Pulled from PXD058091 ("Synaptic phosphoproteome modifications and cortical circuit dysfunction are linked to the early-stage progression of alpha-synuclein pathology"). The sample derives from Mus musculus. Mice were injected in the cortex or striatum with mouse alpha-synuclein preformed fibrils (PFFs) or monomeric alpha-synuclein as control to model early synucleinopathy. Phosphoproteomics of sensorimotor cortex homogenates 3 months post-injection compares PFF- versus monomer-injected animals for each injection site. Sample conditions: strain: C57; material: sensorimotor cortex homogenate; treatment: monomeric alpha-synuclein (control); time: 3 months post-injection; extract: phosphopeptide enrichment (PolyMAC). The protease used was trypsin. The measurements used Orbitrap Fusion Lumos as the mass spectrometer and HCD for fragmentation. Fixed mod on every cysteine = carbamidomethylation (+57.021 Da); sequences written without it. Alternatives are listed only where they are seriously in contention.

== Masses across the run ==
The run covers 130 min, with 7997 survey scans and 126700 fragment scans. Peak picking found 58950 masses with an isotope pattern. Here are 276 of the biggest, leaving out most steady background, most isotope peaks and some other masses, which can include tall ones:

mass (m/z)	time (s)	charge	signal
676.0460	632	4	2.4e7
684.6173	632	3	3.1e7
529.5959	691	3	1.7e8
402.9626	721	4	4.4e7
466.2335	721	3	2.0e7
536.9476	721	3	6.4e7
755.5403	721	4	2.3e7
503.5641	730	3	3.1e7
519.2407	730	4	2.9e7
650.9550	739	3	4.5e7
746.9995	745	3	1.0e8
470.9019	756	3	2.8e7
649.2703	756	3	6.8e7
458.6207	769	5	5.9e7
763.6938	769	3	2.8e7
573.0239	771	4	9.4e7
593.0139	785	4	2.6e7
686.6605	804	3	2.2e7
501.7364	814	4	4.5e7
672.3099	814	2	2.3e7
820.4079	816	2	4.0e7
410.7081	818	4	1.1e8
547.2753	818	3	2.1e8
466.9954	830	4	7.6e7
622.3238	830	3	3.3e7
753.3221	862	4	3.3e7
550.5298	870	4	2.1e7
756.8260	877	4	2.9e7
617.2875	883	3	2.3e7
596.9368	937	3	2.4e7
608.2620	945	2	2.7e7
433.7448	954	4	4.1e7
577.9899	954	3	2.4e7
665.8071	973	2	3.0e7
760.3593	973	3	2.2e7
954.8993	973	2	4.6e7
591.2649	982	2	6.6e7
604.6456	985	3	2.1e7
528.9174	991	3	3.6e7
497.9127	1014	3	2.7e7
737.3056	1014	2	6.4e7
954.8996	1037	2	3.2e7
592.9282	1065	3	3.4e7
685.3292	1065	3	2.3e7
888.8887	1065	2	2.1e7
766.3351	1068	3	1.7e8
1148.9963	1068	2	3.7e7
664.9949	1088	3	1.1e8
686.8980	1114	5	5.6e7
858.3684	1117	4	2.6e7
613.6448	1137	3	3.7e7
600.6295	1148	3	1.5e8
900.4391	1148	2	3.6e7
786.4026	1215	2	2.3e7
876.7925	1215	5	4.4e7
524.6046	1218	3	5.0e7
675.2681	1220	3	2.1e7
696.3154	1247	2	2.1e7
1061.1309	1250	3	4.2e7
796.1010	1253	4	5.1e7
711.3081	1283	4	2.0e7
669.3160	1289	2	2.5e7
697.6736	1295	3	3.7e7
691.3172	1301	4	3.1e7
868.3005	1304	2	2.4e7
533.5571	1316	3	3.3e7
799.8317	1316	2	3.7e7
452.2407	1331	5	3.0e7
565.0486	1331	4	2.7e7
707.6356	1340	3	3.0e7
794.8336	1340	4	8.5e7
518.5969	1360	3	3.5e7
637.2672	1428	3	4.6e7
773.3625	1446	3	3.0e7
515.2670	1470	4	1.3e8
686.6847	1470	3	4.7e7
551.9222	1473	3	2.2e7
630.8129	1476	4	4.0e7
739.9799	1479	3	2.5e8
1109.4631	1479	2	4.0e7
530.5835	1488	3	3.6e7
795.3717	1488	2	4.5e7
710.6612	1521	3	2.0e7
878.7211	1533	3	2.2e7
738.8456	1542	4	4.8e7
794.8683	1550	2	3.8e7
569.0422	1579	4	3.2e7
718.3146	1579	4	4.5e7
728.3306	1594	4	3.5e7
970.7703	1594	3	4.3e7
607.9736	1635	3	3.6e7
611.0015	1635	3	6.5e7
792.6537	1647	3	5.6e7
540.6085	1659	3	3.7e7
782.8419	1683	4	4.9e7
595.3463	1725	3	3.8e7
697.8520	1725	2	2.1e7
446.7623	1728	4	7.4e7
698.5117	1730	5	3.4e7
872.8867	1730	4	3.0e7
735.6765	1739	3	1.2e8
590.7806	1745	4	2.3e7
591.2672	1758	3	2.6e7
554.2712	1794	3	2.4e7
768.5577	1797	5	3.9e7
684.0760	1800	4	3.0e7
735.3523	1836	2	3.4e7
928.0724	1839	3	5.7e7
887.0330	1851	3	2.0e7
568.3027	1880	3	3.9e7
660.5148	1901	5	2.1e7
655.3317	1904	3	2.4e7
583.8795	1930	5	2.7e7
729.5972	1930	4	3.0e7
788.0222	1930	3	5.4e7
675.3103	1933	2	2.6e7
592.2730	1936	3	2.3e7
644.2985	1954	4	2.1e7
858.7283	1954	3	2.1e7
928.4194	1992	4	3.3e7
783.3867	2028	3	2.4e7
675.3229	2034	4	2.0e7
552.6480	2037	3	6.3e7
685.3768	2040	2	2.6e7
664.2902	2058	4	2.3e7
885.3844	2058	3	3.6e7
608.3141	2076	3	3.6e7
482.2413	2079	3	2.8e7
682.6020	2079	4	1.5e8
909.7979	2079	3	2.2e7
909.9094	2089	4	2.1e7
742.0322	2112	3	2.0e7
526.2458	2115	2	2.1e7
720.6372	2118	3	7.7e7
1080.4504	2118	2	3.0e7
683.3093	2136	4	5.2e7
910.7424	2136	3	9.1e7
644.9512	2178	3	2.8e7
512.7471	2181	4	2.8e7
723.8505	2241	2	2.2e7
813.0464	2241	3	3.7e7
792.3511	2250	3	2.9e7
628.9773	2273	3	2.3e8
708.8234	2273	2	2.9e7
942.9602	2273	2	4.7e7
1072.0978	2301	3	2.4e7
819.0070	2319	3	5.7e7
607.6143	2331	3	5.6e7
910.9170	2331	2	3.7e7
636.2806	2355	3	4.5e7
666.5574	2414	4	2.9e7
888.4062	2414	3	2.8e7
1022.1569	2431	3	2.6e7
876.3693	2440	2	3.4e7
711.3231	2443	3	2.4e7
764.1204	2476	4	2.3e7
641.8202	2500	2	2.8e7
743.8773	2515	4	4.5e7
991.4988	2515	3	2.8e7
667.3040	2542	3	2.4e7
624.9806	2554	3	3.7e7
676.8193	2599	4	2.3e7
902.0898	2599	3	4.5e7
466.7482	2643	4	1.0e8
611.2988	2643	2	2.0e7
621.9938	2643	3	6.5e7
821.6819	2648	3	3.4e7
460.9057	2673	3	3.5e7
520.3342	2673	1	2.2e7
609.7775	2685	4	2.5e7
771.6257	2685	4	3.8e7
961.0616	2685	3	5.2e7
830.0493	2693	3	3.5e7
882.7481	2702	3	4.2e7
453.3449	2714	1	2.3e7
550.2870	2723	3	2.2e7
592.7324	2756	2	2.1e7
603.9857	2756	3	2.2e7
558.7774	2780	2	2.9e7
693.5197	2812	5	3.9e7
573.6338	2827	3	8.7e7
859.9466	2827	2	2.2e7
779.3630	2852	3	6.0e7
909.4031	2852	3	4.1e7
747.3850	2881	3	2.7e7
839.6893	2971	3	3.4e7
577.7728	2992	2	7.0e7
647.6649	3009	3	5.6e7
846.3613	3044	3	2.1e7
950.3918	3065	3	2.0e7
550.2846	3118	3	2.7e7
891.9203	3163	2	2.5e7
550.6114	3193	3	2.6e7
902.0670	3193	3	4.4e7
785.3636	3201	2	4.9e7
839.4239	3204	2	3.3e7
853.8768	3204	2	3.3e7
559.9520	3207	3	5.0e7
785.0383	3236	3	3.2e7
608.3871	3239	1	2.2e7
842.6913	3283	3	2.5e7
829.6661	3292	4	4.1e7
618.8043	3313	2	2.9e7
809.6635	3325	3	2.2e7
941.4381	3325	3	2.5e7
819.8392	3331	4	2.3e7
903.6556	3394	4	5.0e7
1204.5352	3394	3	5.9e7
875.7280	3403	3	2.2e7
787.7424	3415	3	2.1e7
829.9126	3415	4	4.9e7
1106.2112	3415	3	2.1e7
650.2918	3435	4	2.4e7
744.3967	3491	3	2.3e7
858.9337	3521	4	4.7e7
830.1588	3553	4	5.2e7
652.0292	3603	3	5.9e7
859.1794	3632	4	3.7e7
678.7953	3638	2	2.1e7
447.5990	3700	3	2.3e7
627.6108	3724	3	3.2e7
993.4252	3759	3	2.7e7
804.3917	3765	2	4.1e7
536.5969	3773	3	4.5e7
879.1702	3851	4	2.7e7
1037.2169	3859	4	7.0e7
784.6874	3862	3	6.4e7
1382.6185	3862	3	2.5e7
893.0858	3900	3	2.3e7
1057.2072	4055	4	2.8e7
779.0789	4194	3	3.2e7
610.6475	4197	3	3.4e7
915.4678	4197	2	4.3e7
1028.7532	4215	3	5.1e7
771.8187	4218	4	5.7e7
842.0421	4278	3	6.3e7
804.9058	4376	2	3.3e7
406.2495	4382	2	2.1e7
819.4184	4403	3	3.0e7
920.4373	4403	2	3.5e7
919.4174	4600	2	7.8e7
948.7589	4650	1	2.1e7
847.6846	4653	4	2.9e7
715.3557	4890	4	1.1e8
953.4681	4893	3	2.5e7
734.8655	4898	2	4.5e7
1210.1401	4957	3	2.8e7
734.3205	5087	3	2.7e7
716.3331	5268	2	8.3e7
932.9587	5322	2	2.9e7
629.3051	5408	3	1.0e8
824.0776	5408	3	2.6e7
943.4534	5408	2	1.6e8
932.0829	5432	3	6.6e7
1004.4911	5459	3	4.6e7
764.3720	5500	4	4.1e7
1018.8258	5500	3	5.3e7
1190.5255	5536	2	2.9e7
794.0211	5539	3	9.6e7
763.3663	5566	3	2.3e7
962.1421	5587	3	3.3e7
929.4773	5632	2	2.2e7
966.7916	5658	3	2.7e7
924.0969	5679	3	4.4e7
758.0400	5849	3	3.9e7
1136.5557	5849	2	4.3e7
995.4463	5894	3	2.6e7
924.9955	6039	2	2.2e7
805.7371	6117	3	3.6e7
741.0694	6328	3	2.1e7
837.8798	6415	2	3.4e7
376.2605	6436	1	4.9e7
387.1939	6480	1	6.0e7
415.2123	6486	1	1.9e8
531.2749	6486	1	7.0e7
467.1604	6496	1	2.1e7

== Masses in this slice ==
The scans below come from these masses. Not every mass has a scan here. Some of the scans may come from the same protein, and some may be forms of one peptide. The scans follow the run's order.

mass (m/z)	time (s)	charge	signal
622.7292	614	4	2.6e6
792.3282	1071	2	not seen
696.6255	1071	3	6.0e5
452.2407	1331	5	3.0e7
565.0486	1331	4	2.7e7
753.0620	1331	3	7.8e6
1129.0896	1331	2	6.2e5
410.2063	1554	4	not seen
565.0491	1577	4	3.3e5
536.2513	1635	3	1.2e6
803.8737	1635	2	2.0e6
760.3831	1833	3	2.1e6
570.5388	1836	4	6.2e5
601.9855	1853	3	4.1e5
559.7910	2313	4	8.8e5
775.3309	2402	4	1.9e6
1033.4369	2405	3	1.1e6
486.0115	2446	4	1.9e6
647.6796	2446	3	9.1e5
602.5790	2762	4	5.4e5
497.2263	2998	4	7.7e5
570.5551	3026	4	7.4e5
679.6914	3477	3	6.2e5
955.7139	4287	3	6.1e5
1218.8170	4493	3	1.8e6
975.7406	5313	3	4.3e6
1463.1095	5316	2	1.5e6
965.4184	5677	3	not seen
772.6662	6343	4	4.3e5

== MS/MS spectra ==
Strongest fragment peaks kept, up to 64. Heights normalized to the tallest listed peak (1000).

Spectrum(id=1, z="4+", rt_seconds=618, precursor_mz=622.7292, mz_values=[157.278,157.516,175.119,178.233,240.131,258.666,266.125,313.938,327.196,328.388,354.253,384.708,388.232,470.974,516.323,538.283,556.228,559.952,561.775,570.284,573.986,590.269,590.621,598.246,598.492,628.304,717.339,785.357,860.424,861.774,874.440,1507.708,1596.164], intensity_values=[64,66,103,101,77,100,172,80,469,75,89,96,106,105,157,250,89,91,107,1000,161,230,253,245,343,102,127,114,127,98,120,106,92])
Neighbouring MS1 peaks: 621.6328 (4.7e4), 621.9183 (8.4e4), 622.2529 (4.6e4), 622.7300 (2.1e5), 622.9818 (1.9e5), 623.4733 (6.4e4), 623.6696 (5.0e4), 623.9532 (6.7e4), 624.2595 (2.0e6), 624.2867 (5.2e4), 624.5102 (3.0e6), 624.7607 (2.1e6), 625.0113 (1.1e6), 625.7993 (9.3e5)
Ion assignments: y1 175.12, y3 388.23, y4 516.32, y4^2 258.67, y5^2 327.20, y6^2 384.71, y10^2 628.30, y13^3 556.23
Likeliest peptide: DDSHS[+79.9663]AEDS[+79.9663]EDEKDDHKNVR
Conf.: 30%
Competing matches: DDS[+79.9663]HSAEDS[+79.9663]EDEKDDHKNVR 30%; DDS[+79.9663]HS[+79.9663]AEDSEDEKDDHKNVR 30%
Localization is not certain.
Protein: Nuclear ubiquitous casein and cyclin-dependent kinase substrate 1 (Nucks1, Q80XU3)

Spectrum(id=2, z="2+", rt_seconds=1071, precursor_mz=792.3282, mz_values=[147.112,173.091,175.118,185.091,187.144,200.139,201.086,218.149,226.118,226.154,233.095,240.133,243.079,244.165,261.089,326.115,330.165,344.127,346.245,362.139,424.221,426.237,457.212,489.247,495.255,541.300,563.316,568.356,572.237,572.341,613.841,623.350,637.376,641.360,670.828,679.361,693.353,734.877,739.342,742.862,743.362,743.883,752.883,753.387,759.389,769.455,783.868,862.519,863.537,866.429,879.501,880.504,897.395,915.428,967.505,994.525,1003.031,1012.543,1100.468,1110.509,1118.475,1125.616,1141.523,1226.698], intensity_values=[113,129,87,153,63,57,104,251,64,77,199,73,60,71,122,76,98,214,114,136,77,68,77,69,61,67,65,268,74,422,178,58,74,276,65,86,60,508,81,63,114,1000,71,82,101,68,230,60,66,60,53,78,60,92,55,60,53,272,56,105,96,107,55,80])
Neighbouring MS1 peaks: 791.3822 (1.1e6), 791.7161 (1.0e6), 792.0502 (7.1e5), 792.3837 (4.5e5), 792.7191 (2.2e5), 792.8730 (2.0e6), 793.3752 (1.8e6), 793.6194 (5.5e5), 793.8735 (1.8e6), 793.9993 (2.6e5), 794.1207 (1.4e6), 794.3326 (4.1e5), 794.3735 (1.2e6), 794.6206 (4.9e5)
Ion assignments: y1 147.11, y2 244.17, y5 541.30, b2 173.09, y2-18 226.15, y4-18 426.24, y7-98 753.39
Likeliest peptide: TASEGSEAET[+79.9663]PEAPK
Conf.: 65%
Competing matches: TASEGS[+79.9663]EAETPEAPK 15%; TAS[+79.9663]EGSEAETPEAPK 10%
Localization is not certain.
Protein: La-related protein 7 (Larp7, Q05CL8)

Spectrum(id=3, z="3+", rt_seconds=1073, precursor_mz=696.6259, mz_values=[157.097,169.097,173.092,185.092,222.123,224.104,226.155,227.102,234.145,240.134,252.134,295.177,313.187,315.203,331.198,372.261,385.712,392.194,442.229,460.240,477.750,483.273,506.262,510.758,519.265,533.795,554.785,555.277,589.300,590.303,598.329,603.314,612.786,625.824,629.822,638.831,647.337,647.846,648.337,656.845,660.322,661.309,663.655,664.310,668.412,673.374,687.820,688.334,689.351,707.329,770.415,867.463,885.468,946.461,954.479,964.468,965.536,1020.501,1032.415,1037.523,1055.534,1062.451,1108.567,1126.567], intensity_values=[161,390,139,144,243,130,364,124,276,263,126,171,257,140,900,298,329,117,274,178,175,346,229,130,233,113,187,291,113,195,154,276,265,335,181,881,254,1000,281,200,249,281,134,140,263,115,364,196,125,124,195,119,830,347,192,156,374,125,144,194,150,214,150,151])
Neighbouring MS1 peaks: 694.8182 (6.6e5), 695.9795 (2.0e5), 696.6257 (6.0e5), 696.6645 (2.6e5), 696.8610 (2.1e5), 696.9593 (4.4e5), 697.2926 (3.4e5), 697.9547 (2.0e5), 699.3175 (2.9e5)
Ion assignments: y3 315.20, y6 668.41, y9 965.54, y9^2 483.27, y10^2 533.80, y11^2 598.33, b2 173.09, y13-18^2 689.35
Likeliest peptide: TAS[+79.9663]EGS[+79.9663]EAETPEAPKQPAK
Conf.: 40%
Competing matches: TAS[+79.9663]EGSEAET[+79.9663]PEAPKQPAK 20%; T[+79.9663]AS[+79.9663]EGSEAETPEAPKQPAK 10%; T[+79.9663]ASEGS[+79.9663]EAETPEAPKQPAK 10%
Localization is not certain.
Protein: La-related protein 7 (Larp7, Q05CL8), if the peptide is right

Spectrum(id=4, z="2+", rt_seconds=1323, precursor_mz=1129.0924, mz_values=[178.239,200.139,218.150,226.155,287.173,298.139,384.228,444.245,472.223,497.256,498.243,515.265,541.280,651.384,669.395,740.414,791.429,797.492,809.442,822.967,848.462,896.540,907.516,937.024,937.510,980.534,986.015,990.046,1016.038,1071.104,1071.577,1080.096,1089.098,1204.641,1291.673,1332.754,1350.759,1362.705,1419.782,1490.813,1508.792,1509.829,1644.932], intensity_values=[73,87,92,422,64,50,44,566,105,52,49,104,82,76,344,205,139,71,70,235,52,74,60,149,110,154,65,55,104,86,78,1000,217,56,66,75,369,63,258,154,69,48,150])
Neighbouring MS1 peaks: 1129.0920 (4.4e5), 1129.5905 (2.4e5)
Ion assignments: y2 218.15, y4 444.25, y6 669.40, y7 797.49, y8 896.54, y12 1350.76, y17^2 986.02, b2 200.14, b3 287.17, b4 384.23, b5 515.27, b7 740.41, y6-18 651.38, y12-18 1332.75, y13-98 1419.78, y15-98 1644.93, y15-98^2 822.97, y17-98^2 937.02, y18-98^2 980.53, b5-18 497.26, b5-17 498.24, b8-98 809.44, b13-98 1362.71, b14-98 1490.81, prec-98^2 1080.10, int PK 226.16, int PEA 298.14
Likeliest peptide: AKSPMPKS[+79.9663]PVEEVKPKPEAK
Conf.: 99%
Protein: Neurofilament medium polypeptide (Nefm, P08553)

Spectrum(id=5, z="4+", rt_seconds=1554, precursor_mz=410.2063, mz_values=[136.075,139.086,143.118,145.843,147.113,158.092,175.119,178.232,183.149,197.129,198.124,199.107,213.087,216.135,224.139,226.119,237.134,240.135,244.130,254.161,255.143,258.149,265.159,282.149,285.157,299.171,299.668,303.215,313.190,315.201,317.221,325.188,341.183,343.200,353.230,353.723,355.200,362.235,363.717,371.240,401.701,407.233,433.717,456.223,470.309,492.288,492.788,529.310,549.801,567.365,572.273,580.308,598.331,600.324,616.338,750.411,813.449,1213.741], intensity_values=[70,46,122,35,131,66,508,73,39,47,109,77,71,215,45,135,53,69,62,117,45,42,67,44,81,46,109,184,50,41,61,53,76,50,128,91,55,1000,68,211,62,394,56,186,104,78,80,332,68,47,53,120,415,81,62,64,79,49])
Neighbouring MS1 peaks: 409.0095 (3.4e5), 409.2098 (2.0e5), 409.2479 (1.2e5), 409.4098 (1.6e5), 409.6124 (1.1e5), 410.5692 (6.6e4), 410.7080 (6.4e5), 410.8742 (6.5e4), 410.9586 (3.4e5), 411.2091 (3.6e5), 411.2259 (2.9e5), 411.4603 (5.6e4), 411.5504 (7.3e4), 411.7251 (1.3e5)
Ion assignments: none made
Likeliest peptide: unknown

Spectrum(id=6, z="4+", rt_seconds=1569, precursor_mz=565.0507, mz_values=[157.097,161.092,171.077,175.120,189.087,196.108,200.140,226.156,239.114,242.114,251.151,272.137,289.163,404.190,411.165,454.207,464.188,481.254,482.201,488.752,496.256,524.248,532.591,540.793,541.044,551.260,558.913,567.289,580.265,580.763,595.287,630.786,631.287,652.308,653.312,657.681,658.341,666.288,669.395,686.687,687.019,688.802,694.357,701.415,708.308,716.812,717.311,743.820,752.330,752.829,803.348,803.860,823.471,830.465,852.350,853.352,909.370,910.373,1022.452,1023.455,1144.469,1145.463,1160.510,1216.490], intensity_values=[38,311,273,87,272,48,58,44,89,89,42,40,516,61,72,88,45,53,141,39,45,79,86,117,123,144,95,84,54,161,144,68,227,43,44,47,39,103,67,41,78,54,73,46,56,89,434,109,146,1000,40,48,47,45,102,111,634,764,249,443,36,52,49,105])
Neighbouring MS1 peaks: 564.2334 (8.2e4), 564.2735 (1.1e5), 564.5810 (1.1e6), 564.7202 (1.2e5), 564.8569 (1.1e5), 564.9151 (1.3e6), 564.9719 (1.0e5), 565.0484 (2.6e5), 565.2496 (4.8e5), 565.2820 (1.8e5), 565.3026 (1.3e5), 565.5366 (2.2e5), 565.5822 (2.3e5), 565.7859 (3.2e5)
Ion assignments: y6 669.40, y18^3 686.69, b2 200.14, b4 464.19, b8^2 454.21, y15-17^2 823.47, b7-17 803.35, y18^3 isotope 687.02
Likeliest peptide: AKS[+79.9663]PMPKSPVEEVKPKPEAK
Conf.: 35%
Competing matches: AKSPMPKS[+79.9663]PVEEVKPKPEAK 25%
Localization is not certain.
Protein: Neurofilament medium polypeptide (Nefm, P08553), if the peptide is right

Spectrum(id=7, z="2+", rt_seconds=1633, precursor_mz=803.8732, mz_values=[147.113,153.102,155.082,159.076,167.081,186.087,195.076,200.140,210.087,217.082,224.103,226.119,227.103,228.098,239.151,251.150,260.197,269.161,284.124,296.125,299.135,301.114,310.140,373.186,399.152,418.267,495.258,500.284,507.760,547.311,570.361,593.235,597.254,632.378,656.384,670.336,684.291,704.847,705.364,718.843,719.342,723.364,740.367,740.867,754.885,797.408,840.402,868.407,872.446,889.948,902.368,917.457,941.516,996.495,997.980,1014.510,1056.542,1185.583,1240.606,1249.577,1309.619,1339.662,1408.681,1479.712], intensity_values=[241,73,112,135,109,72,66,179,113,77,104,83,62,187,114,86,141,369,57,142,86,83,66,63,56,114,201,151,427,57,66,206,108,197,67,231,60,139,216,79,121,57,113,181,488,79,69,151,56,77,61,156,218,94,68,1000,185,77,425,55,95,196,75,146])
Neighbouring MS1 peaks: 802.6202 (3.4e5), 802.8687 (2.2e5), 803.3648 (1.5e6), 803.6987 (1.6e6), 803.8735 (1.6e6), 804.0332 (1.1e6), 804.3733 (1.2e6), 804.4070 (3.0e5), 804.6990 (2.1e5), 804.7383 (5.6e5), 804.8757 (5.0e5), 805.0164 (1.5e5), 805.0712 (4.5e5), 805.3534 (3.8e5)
Ion assignments: y1 147.11, y2 260.20, y4 418.27, y5 547.31, y9 917.46, y10 1014.51, y10^2 507.76, y12 1240.61, b2 200.14, b5 593.24, b8 902.37, y10-18 996.50, y13-98 1309.62, b3-98 269.16, b5-98 495.26, b13-98 1249.58, prec-98^2 754.89, int SA 159.08, int ES 217.08, int PE 227.10, int PPD 310.14, int PPDSAE 597.25
Likeliest peptide: KAS[+79.9663]PEPPDSAESALK
Conf.: 99%
Protein: Probable E3 ubiquitin-protein ligase IRF2BPL (Irf2bpl, Q8K3X4)

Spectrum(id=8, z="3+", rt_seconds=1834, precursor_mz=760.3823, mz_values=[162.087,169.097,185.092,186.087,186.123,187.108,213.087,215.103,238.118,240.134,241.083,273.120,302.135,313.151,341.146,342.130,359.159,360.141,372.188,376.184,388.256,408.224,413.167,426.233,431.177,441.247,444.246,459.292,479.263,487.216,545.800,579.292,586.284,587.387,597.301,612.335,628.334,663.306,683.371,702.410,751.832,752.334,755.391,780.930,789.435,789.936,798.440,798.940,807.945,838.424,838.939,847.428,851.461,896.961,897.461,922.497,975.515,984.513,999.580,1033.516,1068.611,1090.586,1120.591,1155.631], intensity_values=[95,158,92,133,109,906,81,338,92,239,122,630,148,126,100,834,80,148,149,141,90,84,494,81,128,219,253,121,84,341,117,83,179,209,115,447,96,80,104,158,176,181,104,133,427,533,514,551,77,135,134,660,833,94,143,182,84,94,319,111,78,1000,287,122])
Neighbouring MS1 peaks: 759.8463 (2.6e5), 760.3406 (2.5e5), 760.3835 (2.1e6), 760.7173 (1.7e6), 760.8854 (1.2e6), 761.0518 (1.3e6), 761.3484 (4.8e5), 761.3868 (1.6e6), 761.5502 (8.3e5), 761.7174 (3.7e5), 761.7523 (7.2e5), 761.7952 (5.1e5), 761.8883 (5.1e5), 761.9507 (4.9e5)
Ion assignments: y3 388.26, y4 459.29, y5 587.39, y6 702.41, y9 999.58, y14^2 755.39, y16^2 847.43, y17^2 896.96, b2 215.10, b3 302.14, b4 359.16, b5 487.22, b6 586.28, y10-98 1068.61, y11-98 1155.63, y16-98^2 798.44, y16-18^2 838.42, b4-18 341.15, b19-98^2 897.46, a2 187.11, int SGQ 273.12, int PSAG 313.15, int VSGQ 372.19, int PSAGK 441.25, int TVDK 444.25, int PTVDKA 612.34, y16-98^2 isotope 798.94
Likeliest peptide: DVSGQVPSAGKSS[+79.9663]PTVDKAQLK
Conf.: 85%
Competing matches: DVSGQVPSAGKS[+79.9663]SPTVDKAQLK 10%
Localization is not certain.
Protein: Chloride channel CLIC-like protein 1 (Clcc1, Q99LI2)

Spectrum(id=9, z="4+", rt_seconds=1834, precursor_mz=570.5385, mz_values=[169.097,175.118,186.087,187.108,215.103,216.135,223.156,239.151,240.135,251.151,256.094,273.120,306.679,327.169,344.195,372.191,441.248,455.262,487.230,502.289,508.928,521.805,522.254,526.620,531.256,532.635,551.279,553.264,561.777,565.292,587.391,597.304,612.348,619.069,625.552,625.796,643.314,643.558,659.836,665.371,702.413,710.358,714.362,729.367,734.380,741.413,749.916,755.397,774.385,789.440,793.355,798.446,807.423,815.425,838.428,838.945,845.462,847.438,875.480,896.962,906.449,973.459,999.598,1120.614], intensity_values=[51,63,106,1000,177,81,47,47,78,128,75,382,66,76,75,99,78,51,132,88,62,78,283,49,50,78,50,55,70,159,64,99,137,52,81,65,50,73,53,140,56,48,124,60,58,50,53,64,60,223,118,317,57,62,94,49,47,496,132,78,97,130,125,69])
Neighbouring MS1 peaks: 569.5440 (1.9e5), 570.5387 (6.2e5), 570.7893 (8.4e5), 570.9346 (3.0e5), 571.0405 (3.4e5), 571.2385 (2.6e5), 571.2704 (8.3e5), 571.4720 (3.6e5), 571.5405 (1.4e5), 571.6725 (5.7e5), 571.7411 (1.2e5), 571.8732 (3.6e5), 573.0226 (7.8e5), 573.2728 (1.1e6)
The same neutral mass as scan 8, at another charge and at about the same time. The peaks in common include scan 8's b2, y5, y6, y9, y14^2, y16^2 and y17^2.
Ion assignments: y5 587.39, y6 702.41, y9 999.60, y14^2 755.40, y16^2 847.44, y16^3 565.29, y17^2 896.96, b2 215.10, y15-98^2 749.92, y16-98^2 798.45, y16-18^2 838.43, a2 187.11, int SGQ 273.12, int SAGK 344.20, int VSGQ 372.19, int PSAGK 441.25
Likeliest peptide: DVSGQVPSAGKSS[+79.9663]PTVDKAQLK
Conf.: 65%
Competing matches: DVSGQVPSAGKS[+79.9663]SPTVDKAQLK 15%
Localization is not certain.
Protein: Chloride channel CLIC-like protein 1 (Clcc1, Q99LI2)

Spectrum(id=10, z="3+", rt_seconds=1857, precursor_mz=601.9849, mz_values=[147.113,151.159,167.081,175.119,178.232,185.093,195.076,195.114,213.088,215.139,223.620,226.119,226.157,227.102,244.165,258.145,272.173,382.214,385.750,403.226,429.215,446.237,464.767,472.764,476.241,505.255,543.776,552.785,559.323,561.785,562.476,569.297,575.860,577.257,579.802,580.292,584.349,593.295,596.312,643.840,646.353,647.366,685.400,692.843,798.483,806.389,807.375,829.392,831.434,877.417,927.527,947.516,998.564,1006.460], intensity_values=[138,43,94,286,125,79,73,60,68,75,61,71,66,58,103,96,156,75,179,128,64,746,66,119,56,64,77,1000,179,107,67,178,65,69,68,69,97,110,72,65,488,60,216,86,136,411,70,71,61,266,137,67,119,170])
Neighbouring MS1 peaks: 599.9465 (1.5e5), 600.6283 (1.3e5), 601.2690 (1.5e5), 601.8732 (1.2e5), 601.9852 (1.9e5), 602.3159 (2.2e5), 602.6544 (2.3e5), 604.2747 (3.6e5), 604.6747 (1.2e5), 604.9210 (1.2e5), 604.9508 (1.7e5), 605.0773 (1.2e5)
Ion assignments: y1 175.12, y4 446.24, y4^2 223.62, y5 559.32, y6 646.35, y7 806.39, y8 877.42, y9 1006.46, b6 685.40, b7 798.48, b8 927.53, b9 998.56, b10^2 579.80, y4-17 429.22, prec-17^3 596.31, int PS-18 167.08, int PS 185.09
Likeliest peptide: KRVETALEACSLPSSR
Conf.: 99%
Protein: 1-phosphatidylinositol 4,5-bisphosphate phosphodiesterase beta-1 (Plcb1, Q9Z1B3)

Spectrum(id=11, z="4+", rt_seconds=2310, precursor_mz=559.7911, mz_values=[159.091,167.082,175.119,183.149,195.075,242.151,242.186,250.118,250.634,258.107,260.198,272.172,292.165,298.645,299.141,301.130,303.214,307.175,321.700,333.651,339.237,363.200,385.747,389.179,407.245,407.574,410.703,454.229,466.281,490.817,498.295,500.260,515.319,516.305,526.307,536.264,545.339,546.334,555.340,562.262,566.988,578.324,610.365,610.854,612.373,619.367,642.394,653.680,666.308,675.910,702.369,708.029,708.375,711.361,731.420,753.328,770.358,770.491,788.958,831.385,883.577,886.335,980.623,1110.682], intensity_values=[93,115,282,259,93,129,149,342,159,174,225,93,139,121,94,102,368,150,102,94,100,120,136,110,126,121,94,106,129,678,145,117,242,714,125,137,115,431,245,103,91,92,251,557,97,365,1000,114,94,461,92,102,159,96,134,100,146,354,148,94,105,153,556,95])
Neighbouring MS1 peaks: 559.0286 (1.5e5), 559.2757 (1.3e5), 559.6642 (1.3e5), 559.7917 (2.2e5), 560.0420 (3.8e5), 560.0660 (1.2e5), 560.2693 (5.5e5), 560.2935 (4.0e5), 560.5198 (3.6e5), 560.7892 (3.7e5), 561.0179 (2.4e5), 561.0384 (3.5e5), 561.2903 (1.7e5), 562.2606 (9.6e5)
Ion assignments: y1 175.12, y2 303.21, y4 545.34, y5 642.39, y5^2 321.70, y6 770.49, y6^2 385.75, y7 883.58, y8 980.62, y8^2 490.82, y9^2 555.34, y10^2 619.37, y11^2 675.91, y13^2 788.96, y13^3 526.31, y16^3 653.68, b7 886.34, y9-18^2 546.33, y10-18^2 610.37, y10-17^2 610.85, y12-18^2 731.42, b3-17 389.18, b5-98 562.26, a2 250.12, int IQ 242.15, int IK 242.19, int QE 258.11, int YK 292.17, int PIK 339.24
Likeliest peptide: NYKSS[+79.9663]PEIQEPIKPLEKR
Conf.: 80%
Competing matches: NYKS[+79.9663]SPEIQEPIKPLEKR 20%
Localization is not certain.
Protein: RAB11-binding protein RELCH (Relch, Q148V7)

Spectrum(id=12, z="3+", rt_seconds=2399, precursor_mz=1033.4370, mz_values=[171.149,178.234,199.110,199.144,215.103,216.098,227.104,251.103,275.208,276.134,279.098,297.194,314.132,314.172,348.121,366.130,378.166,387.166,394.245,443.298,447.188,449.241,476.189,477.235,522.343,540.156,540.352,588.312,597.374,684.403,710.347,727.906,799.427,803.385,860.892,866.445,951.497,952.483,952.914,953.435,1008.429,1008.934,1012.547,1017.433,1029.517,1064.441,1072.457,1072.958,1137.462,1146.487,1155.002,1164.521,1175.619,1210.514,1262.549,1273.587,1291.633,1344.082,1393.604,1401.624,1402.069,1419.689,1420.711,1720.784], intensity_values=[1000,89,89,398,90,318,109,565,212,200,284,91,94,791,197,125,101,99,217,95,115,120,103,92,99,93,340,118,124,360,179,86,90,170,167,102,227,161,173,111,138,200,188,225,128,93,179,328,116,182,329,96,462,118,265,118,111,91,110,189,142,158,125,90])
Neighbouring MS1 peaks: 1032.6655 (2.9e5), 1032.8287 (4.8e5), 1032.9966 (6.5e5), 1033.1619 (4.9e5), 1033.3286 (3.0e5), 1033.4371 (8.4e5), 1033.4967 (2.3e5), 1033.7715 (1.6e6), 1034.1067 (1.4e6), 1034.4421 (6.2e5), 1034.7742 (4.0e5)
Ion assignments: y2 275.21, y4 443.30, y5 540.35, y6 597.37, y7 684.40, y8 799.43, y10 1012.55, y11 1175.62, y11^2 588.31, y13 1419.69, y13^2 710.35, y15^2 803.39, y16 1720.78, y16^2 860.89, b2 199.14, b3 314.17, b4 477.24, y18-98^2 952.91, y19-98^2 1017.43, y21-98^2 1155.00, y23-98^2 1262.55, y24-98^2 1344.08, a2 171.15, a4 449.24, int VD 215.10, int SQ 216.10, int YS 251.10, int QF 276.13, int DY 279.10, int PAK 297.19, int DYS-18 348.12, int DYS 366.13, int VDY 378.17, int PPAK 394.25
Likeliest peptide: VVDYSQFQES[+79.9663]DDADEDYGRDSGPPAKK
Conf.: 99%
Protein: Nuclear ubiquitous casein and cyclin-dependent kinase substrate 1 (Nucks1, Q80XU3)

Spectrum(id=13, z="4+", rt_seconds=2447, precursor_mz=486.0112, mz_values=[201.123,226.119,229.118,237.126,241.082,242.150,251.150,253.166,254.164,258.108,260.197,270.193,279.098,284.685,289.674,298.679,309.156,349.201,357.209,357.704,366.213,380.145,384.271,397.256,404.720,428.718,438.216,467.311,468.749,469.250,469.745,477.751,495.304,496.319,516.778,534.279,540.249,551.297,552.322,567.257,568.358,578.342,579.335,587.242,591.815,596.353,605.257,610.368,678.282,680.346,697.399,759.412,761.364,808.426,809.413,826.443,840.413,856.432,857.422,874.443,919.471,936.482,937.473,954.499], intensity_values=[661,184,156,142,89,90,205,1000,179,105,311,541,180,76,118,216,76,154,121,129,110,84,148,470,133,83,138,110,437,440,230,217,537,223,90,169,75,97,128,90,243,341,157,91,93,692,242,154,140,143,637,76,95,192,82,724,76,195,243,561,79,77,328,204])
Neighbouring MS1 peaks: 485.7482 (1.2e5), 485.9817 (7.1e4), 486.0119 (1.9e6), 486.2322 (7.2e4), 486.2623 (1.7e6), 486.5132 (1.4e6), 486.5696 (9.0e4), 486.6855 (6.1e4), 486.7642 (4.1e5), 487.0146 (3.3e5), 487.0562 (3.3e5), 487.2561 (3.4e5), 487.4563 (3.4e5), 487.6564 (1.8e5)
Ion assignments: y2 260.20, y3 397.26, y5 610.37, y6 697.40, y6^2 349.20, y7 826.44, y8 954.50, y8^2 477.75, y10^2 591.82, b2 270.19, b4 495.30, b5 596.35, b5^2 298.68, b6 759.41, b7 874.44, y7-18 808.43, y7-17 809.41, y7-18^2 404.72, y8-18 936.48, y8-17 937.47, y8-18^2 468.75, b2-17 253.17, b5-18 578.34, b5-18^2 289.67, b7-18 856.43, b7-17 857.42, b7-18^2 428.72, a4 467.31, a5 568.36, int DL-28 201.12, int PQ 226.12, int DL 229.12, int LQ 242.15, int HL 251.15, int QE 258.11, int YD 279.10, int TYD 380.15, int PQTYD 605.26, y8-18^2 isotope 469.25
Likeliest peptide: LRPQTYDLQESNVHLK
Conf.: 99%
Protein: Septin-8 (Septin8, Q8CHH9)

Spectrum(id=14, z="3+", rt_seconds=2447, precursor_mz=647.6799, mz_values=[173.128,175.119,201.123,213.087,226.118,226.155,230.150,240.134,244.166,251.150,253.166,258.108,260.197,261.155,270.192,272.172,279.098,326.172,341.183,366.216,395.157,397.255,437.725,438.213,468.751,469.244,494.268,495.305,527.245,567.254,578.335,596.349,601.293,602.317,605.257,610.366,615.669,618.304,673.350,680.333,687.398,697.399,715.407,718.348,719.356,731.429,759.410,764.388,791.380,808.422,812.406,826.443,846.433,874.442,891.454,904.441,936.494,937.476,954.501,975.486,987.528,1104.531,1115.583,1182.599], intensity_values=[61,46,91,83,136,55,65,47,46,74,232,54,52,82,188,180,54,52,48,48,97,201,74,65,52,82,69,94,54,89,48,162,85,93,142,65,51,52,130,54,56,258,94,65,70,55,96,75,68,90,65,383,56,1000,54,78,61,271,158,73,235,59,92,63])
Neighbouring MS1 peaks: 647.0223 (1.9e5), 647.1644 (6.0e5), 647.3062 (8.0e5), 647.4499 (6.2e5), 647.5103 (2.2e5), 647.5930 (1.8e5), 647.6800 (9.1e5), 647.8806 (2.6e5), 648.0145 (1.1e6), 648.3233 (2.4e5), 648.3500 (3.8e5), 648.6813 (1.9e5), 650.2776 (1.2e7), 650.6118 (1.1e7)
Same neutral mass as scan 13, at another charge and at about the same time. Shared peaks include scan 13's b6, b7, y2, y3, y5, y6, y7 and y8.
Ion assignments: y2 260.20, y3 397.26, y5 610.37, y6 697.40, y7 826.44, y8 954.50, y10 1182.60, y11^2 673.35, b2 270.19, b4 495.31, b5 596.35, b6 759.41, b7 874.44, b7^2 437.73, b8 987.53, b8^2 494.27, b9 1115.58, y7-18 808.42, y8-18 936.49, y8-17 937.48, y8-18^2 468.75, y8-17^2 469.24, b2-17 253.17, b3-18^2 175.12, b5-18 578.34, int PQ 226.12, int HL 251.15, int QE 258.11, int YD 279.10, int PQTYD 605.26
Likeliest peptide: LRPQTYDLQESNVHLK
Conf.: 99%
Protein: Septin-8 (Septin8, Q8CHH9)

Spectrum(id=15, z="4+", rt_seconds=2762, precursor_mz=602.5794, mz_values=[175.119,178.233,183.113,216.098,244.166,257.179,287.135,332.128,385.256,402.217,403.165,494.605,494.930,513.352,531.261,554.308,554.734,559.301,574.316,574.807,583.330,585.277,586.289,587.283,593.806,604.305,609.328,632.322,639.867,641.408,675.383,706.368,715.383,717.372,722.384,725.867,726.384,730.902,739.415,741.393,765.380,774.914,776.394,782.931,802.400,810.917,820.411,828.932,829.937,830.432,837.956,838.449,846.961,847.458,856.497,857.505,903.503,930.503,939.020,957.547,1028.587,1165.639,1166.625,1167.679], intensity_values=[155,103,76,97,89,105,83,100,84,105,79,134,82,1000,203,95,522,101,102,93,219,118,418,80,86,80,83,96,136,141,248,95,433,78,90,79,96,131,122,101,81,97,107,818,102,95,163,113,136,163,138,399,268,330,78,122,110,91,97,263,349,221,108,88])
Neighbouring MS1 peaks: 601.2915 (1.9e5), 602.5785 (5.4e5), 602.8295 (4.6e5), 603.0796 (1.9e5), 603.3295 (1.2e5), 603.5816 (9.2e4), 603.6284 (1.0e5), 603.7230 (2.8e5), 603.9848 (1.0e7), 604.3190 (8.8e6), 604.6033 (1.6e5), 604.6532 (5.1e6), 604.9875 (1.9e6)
Ion assignments: y4 513.35, y4^2 257.18, y5 641.41, y7 856.50, y8 957.55, y9 1028.59, y10 1165.64, y10^2 583.33, y11^2 639.87, y12^2 675.38, y13^2 739.42, y14^2 782.93, y15^2 846.96, y16^2 903.50, y17^2 939.02, b4 402.22, b5 531.26, b7 715.38, b14^2 725.87, b15^2 776.39, b18^3 632.32, y10-18^2 574.32, y10-17^2 574.81, y13-17^2 730.90, y15-18^2 837.96, y15-17^2 838.45, y17-17^2 930.50, b2-17 183.11, b6-17 585.28, b14-17^2 717.37, b16-18^2 810.92, int QS 216.10, int SQA 287.14, int AME 332.13, int AAME 403.17, y15^2 isotope 847.46
Likeliest peptide: KAAMEALQSQALHATSQQPLRK
Conf.: 99%
Protein: Septin-8 (Septin8, Q8CHH9)

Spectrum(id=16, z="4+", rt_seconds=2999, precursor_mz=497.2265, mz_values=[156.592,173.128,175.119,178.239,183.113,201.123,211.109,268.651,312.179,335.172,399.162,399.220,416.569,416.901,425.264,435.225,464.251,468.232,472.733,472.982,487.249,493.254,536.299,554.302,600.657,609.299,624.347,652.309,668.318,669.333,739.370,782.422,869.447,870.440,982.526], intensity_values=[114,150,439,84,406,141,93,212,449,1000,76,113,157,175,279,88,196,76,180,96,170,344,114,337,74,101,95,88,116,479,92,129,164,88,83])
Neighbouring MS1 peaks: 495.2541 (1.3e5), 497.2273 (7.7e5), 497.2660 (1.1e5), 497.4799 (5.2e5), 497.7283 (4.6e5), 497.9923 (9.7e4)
Ion assignments: y1 175.12, y2 312.18, y2^2 156.59, y3 425.26, y5 669.33, y5^2 335.17, y5-17 652.31
Likeliest peptide: AQVQLDS[+79.9663]DHLEEDIHR isolated at M+1
Conf.: 70%
Protein: Neurofilament medium polypeptide (Nefm, P08553), if the peptide is right

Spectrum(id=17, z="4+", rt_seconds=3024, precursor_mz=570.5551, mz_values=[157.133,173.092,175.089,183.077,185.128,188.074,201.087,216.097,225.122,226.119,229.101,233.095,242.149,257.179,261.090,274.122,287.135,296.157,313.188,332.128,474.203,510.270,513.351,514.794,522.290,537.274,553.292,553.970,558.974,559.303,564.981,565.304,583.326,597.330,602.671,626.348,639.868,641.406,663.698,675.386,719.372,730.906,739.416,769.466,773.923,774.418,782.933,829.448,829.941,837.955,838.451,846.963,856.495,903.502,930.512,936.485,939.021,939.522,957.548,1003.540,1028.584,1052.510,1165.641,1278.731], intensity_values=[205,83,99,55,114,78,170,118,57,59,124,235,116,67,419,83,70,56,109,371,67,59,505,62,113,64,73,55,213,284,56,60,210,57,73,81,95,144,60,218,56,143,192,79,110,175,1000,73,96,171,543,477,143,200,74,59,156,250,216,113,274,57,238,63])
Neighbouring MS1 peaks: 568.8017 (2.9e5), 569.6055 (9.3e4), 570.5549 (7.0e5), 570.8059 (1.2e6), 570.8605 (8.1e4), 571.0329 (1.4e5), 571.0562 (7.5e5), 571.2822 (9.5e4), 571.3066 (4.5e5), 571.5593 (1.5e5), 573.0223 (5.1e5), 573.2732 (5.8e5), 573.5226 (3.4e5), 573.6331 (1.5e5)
Against scan 15, the neutral mass is about 128.10 Da lighter. The peaks in common include that scan's y10^2, y11^2, y12^2, y13^2, y14^2, y15^2, y16^2 and y17^2. Shifted by that mass: scan 15's b4 to 274.12 (b3 here).
Ion assignments: y4 513.35, y4^2 257.18, y5 641.41, y6 769.47, y7 856.50, y8 957.55, y9 1028.58, y9^2 514.79, y10 1165.64, y10^2 583.33, y11 1278.73, y11^2 639.87, y12^2 675.39, y13^2 739.42, y14^2 782.93, y14^3 522.29, y15^2 846.96, y15^3 564.98, y16^2 903.50, y16^3 602.67, y17^2 939.02, y17^3 626.35, y18^2 1003.54, b3 274.12, b5 474.20, y13-17^2 730.91, y14-18^2 773.92, y14-17^2 774.42, y15-18^2 837.96, y15-17^2 838.45, y17-17^2 930.51, int AL-28 157.13, int AT 173.09, int EA-18 183.08, int AL 185.13, int EA 201.09, int QS 216.10, int QP 226.12, int ME-28 233.10, int LQ 242.15, int ME 261.09, int SQA 287.14, int ALQ 313.19, int AME 332.13, y17^2 isotope 939.52
Likeliest peptide: AAMEALQSQALHATSQQPLRK
Conf.: 99%
Protein: Septin-8 (Septin8, Q8CHH9)

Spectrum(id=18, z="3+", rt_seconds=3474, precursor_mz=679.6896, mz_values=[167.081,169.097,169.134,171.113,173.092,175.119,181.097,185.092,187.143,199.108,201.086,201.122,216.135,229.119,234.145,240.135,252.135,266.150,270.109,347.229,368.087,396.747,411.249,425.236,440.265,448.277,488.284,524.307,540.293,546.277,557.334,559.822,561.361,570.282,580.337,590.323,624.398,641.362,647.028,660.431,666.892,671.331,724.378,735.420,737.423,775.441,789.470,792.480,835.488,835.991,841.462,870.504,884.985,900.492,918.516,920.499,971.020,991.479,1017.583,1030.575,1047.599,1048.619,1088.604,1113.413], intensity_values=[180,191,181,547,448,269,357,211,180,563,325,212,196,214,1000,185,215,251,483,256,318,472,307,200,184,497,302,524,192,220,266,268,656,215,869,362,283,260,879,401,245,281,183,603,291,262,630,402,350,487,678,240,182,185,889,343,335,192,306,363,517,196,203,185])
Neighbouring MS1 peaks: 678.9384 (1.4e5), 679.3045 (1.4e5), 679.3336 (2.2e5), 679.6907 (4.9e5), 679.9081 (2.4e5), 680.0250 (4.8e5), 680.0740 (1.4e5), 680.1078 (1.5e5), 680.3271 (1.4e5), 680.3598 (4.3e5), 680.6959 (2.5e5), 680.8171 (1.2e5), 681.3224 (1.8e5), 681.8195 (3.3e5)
Ion assignments: y2 234.15, y3 347.23, y4 448.28, y5 561.36, y6 660.43, y7 789.47, y8 918.52, y9 1017.58, y13^2 737.42, y15^2 835.49, b2 201.09, b3 368.09, y2-18 216.14, b3-98 270.11, a2 173.09, prec-98^3 647.03, y15^2 isotope 835.99
Likeliest peptide: AES[+79.9663]PVKEKAVEEVITISK
Conf.: 99%
Protein: Neurofilament medium polypeptide (Nefm, P08553)

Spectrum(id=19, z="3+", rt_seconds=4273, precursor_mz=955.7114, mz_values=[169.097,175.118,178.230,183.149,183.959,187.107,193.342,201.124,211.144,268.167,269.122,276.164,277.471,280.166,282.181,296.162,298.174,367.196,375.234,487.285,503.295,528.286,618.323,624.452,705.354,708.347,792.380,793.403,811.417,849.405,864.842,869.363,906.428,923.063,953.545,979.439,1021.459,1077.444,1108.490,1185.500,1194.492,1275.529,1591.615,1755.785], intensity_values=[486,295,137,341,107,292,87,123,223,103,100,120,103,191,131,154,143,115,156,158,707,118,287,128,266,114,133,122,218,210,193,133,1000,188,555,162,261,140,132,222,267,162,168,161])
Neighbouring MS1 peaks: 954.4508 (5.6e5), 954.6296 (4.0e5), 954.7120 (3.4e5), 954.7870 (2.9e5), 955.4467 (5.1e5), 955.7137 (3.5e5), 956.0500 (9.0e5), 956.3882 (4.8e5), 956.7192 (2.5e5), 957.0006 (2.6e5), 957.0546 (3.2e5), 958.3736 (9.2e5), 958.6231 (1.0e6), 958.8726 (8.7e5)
Ion assignments: y1 175.12, y2 276.16, y3 375.23, y5 503.30, y6 618.32, y7 705.35, y8 792.38, y9 849.41, y10 906.43, y12 1108.49, b2 169.10, b3 282.18, b9 1021.46, prec-98^3 923.06, int PL-28 183.15, int LS 201.12, int PL 211.14, int PLS-18 280.17, int PLS 298.17
Likeliest peptide: APLSFT[+79.9663]NPLHS[+79.9663]DDSDSDGGSSDGAVTR
Conf.: 25%
Competing matches: APLSFT[+79.9663]NPLHSDDS[+79.9663]DSDGGSSDGAVTR 20%; APLS[+79.9663]FTNPLHS[+79.9663]DDSDSDGGSSDGAVTR 15%; APLS[+79.9663]FTNPLHSDDS[+79.9663]DSDGGSSDGAVTR 10%
Localization is not certain.
Protein: Tyrosine-protein phosphatase non-receptor type 12 (Ptpn12, P35831), if the peptide is right

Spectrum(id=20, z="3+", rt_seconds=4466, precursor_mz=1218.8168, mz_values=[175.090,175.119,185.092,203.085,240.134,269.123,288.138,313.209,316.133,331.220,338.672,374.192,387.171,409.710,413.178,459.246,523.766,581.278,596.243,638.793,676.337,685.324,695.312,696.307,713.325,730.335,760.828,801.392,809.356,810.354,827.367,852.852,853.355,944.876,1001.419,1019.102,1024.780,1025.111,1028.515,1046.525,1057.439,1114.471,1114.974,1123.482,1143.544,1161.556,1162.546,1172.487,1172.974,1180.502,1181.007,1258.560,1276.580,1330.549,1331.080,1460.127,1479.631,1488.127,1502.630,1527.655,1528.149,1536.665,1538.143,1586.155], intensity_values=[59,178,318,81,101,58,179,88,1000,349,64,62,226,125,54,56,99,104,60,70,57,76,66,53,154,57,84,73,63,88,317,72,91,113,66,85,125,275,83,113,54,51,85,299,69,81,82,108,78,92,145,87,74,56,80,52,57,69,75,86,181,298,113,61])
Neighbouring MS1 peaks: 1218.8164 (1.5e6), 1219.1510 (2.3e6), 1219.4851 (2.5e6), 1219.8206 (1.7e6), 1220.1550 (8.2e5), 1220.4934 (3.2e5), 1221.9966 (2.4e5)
Ion assignments: y1 175.12, y2 331.22, y5 676.34, y5^2 338.67, y6^2 374.19, y7^2 409.71, y8^2 459.25, y9 1046.53, y9^2 523.77, y10 1161.56, y10^2 581.28, y11 1276.58, y11^2 638.79, y12^2 696.31, y13^2 760.83, b2 185.09, b3 316.13, b4 387.17, y2-18 313.21, y7-17 801.39, y9-18 1028.52, y10-18 1143.54, y11-18 1258.56, y13-18 1502.63, y15-98^2 852.85, a3 288.14, int AM-28 175.09, int AM 203.09, int PGGG 269.12, int PGGGGS 413.18, y15-98^2 isotope 853.36
Likeliest peptide: [+42.0106]-AAMAPGGGGSGSGVNPFLS[+79.9663]DS[+79.9663]DEDDDEVAATEDRR
Conf.: 50%
Competing matches: [+42.0106]-AAMAPGGGGS[+79.9663]GSGVNPFLSDS[+79.9663]DEDDDEVAATEDRR 20%; [+42.0106]-AAMAPGGGGSGS[+79.9663]GVNPFLSDS[+79.9663]DEDDDEVAATEDRR 15%
Localization is not certain.
Protein: RAB11-binding protein RELCH (Relch, Q148V7)

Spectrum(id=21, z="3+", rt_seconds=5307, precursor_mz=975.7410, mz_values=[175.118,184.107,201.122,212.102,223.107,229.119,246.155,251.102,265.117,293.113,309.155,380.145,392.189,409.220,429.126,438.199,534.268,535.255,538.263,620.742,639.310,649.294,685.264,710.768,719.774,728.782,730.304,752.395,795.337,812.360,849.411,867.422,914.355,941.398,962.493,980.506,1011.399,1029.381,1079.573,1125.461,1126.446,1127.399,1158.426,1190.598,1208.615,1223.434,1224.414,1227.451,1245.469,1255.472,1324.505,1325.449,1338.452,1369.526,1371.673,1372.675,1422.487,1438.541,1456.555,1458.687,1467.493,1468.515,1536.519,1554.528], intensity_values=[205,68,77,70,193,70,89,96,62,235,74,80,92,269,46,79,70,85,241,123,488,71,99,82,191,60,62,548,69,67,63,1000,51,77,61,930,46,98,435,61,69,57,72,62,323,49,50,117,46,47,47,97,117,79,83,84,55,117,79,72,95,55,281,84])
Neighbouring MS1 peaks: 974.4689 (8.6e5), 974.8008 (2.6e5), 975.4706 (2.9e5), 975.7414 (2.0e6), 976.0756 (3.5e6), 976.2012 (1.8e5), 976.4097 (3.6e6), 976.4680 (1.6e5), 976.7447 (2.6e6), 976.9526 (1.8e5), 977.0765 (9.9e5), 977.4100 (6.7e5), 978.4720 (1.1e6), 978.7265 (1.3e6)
Ion assignments: y1 175.12, y2 246.16, y3 409.22, y4 538.26, y5 639.31, y6 752.40, y7 867.42, y8 980.51, y9 1079.57, y10 1208.62, y11 1371.67, b2 212.10, b3 309.16, b5 534.27, b6 649.29, b7 812.36, b8 941.40, b10 1223.43, b11 1338.45, b12 1467.49, b13 1554.53, y3-17 392.19, y7-18 849.41, y8-18 962.49, y10-18 1190.60, b7-17 795.34, b12-98 1369.53, b13-98 1456.56, b13-18 1536.52, a2 184.11, int EV-28 201.12, int SY-28 223.11, int EV 229.12, int SY 251.10, int YE-28 265.12, int YE 293.11, int ESY 380.15, int PPQD 438.20, int PPPQD 535.26, int PPQDYE 730.30, y11 isotope 1372.68
Likeliest peptide: NPPPQDYES[+79.9663]DDESYEVLDLTEYAR
Conf.: 98%
Protein: FUN14 domain-containing protein 1 (Fundc1, Q9DB70)

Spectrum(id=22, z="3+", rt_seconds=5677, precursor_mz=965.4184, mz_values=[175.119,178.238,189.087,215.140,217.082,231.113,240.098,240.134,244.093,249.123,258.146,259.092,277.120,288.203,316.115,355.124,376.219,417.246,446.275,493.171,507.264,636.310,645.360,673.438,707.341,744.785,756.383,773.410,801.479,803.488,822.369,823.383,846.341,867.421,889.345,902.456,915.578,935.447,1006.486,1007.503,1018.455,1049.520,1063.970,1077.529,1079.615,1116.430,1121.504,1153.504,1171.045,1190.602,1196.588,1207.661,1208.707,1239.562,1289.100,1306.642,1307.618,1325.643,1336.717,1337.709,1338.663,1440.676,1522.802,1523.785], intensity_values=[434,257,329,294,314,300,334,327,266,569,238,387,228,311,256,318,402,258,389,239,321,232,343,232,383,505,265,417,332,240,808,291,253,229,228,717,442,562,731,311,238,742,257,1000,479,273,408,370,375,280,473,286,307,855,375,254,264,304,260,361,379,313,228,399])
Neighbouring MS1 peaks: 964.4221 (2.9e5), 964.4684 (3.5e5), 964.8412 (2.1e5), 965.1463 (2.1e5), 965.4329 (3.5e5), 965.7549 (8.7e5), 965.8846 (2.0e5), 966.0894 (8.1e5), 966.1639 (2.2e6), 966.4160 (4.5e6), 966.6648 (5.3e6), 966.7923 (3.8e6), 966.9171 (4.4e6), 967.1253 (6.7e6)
Ion assignments: y3 376.22, y4 507.26, y5 636.31, y6 707.34, y7 822.37, y8 935.45, y9 1006.49, y10 1077.53, y11 1190.60, b2 217.08, y2-17 258.15, a2 189.09, int DAE 316.12
Likeliest peptide: SEPSS[+79.9663]PDHGSSAIEQDLAALDAEMTQK
Conf.: 50%
Competing matches: SEPS[+79.9663]SPDHGSSAIEQDLAALDAEMTQK 15%; SEPSSPDHGS[+79.9663]SAIEQDLAALDAEMTQK 10%; SEPSSPDHGSS[+79.9663]AIEQDLAALDAEMTQK 10%
Localization is not certain.
Protein: 1-phosphatidylinositol 4,5-bisphosphate phosphodiesterase beta-1 (Plcb1, Q9Z1B3)

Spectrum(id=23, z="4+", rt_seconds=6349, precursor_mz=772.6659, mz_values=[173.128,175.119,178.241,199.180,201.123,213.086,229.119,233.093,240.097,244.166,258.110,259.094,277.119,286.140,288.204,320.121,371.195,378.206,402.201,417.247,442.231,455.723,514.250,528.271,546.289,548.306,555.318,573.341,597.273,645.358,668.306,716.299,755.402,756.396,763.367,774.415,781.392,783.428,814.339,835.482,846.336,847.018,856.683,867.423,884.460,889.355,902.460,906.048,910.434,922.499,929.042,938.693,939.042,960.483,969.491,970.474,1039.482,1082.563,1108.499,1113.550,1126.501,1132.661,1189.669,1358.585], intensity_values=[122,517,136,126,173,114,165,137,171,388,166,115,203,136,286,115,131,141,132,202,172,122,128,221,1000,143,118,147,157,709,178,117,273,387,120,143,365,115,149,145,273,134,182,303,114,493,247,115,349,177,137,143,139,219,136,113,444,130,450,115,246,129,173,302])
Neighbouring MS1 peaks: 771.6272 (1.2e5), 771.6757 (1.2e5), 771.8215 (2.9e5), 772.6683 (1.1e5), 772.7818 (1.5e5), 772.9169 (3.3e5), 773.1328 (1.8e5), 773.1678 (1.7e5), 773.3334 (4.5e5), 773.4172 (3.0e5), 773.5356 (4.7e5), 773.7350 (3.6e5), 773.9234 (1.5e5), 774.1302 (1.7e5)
Ion assignments: y2 244.17, y5 573.34, y7 835.48, y8 922.50, y10 1132.66, y11 1189.67, b6 555.32, b8 783.43, b10 969.49, b11 1082.56
Likeliest peptide: GLIDGVVEADLVEALQEFGPISYVVVMPK
Conf.: 90%
Protein: Heterogeneous nuclear ribonucleoprotein L (Hnrnpl, Q8R081)

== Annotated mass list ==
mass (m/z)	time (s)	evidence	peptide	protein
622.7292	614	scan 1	DDSHS[+79.9663]AEDS[+79.9663]EDEKDDHKNVR (site uncertain)	Nucks1
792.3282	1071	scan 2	TASEGSEAET[+79.9663]PEAPK (site uncertain)	Larp7
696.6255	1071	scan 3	TAS[+79.9663]EGS[+79.9663]EAETPEAPKQPAK (only a guess)	Larp7, if the peptide is right
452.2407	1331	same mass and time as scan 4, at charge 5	AKSPMPKS[+79.9663]PVEEVKPKPEAK	Nefm
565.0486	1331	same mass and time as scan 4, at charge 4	AKSPMPKS[+79.9663]PVEEVKPKPEAK	Nefm
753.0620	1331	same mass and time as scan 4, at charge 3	AKSPMPKS[+79.9663]PVEEVKPKPEAK	Nefm
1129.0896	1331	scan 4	AKSPMPKS[+79.9663]PVEEVKPKPEAK	Nefm
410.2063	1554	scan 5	not assigned	-
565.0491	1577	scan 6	AKS[+79.9663]PMPKSPVEEVKPKPEAK (only a guess)	Nefm, if the peptide is right
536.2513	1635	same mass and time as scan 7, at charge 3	KAS[+79.9663]PEPPDSAESALK	Irf2bpl
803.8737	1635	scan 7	KAS[+79.9663]PEPPDSAESALK	Irf2bpl
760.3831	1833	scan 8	DVSGQVPSAGKSS[+79.9663]PTVDKAQLK (site uncertain)	Clcc1
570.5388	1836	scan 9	DVSGQVPSAGKSS[+79.9663]PTVDKAQLK (site uncertain)	Clcc1
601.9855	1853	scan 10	KRVETALEACSLPSSR	Plcb1
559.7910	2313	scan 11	NYKSS[+79.9663]PEIQEPIKPLEKR (site uncertain)	Relch
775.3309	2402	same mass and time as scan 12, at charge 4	VVDYSQFQES[+79.9663]DDADEDYGRDSGPPAKK	Nucks1
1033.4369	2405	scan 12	VVDYSQFQES[+79.9663]DDADEDYGRDSGPPAKK	Nucks1
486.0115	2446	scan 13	LRPQTYDLQESNVHLK	Septin8
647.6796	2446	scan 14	LRPQTYDLQESNVHLK	Septin8
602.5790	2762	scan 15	KAAMEALQSQALHATSQQPLRK	Septin8
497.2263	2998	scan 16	AQVQLDS[+79.9663]DHLEEDIHR isolated at M+1 (uncertain)	Nefm, if the peptide is right
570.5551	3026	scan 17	AAMEALQSQALHATSQQPLRK	Septin8
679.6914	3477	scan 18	AES[+79.9663]PVKEKAVEEVITISK	Nefm
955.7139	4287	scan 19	APLSFT[+79.9663]NPLHS[+79.9663]DDSDSDGGSSDGAVTR (only a guess)	Ptpn12, if the peptide is right
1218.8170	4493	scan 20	[+42.0106]-AAMAPGGGGSGSGVNPFLS[+79.9663]DS[+79.9663]DEDDDEVAATEDRR (site uncertain)	Relch
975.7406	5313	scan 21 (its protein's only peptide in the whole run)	NPPPQDYES[+79.9663]DDESYEVLDLTEYAR	Fundc1 (rests on one peptide)
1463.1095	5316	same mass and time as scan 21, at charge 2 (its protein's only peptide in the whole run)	NPPPQDYES[+79.9663]DDESYEVLDLTEYAR	Fundc1 (rests on one peptide)
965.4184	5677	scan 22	SEPSS[+79.9663]PDHGSSAIEQDLAALDAEMTQK (site uncertain)	Plcb1
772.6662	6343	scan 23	GLIDGVVEADLVEALQEFGPISYVVVMPK	Hnrnpl

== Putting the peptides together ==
- Scans 1 and 12: 2 peptides of Nuclear ubiquitous casein and cyclin-dependent kinase substrate 1 (Nucks1, Q80XU3). These scans cover residues 10-36 and 71-90 of its 234 residues.
- Scans 4 and 18: 2 peptides of Neurofilament medium polypeptide (Nefm, P08553). These scans cover residues 603-622 and 667-684 of its 848 residues. Scans 6 and 16 may belong here too.
- Scans 10 and 22: 2 peptides of 1-phosphatidylinositol 4,5-bisphosphate phosphodiesterase beta-1 (Plcb1, Q9Z1B3). These scans cover residues 183-198 and 978-1004 of its 1216 residues.
- Scans 11 and 20: 2 peptides of RAB11-binding protein RELCH (Relch, Q148V7). These scans cover residues 2-36 and 240-257 of its 1216 residues.
- Scans 13, 14, 15 and 17: 3 peptides of Septin-8 (Septin8, Q8CHH9). These scans cover residues 83-98 and 402-423 of its 429 residues.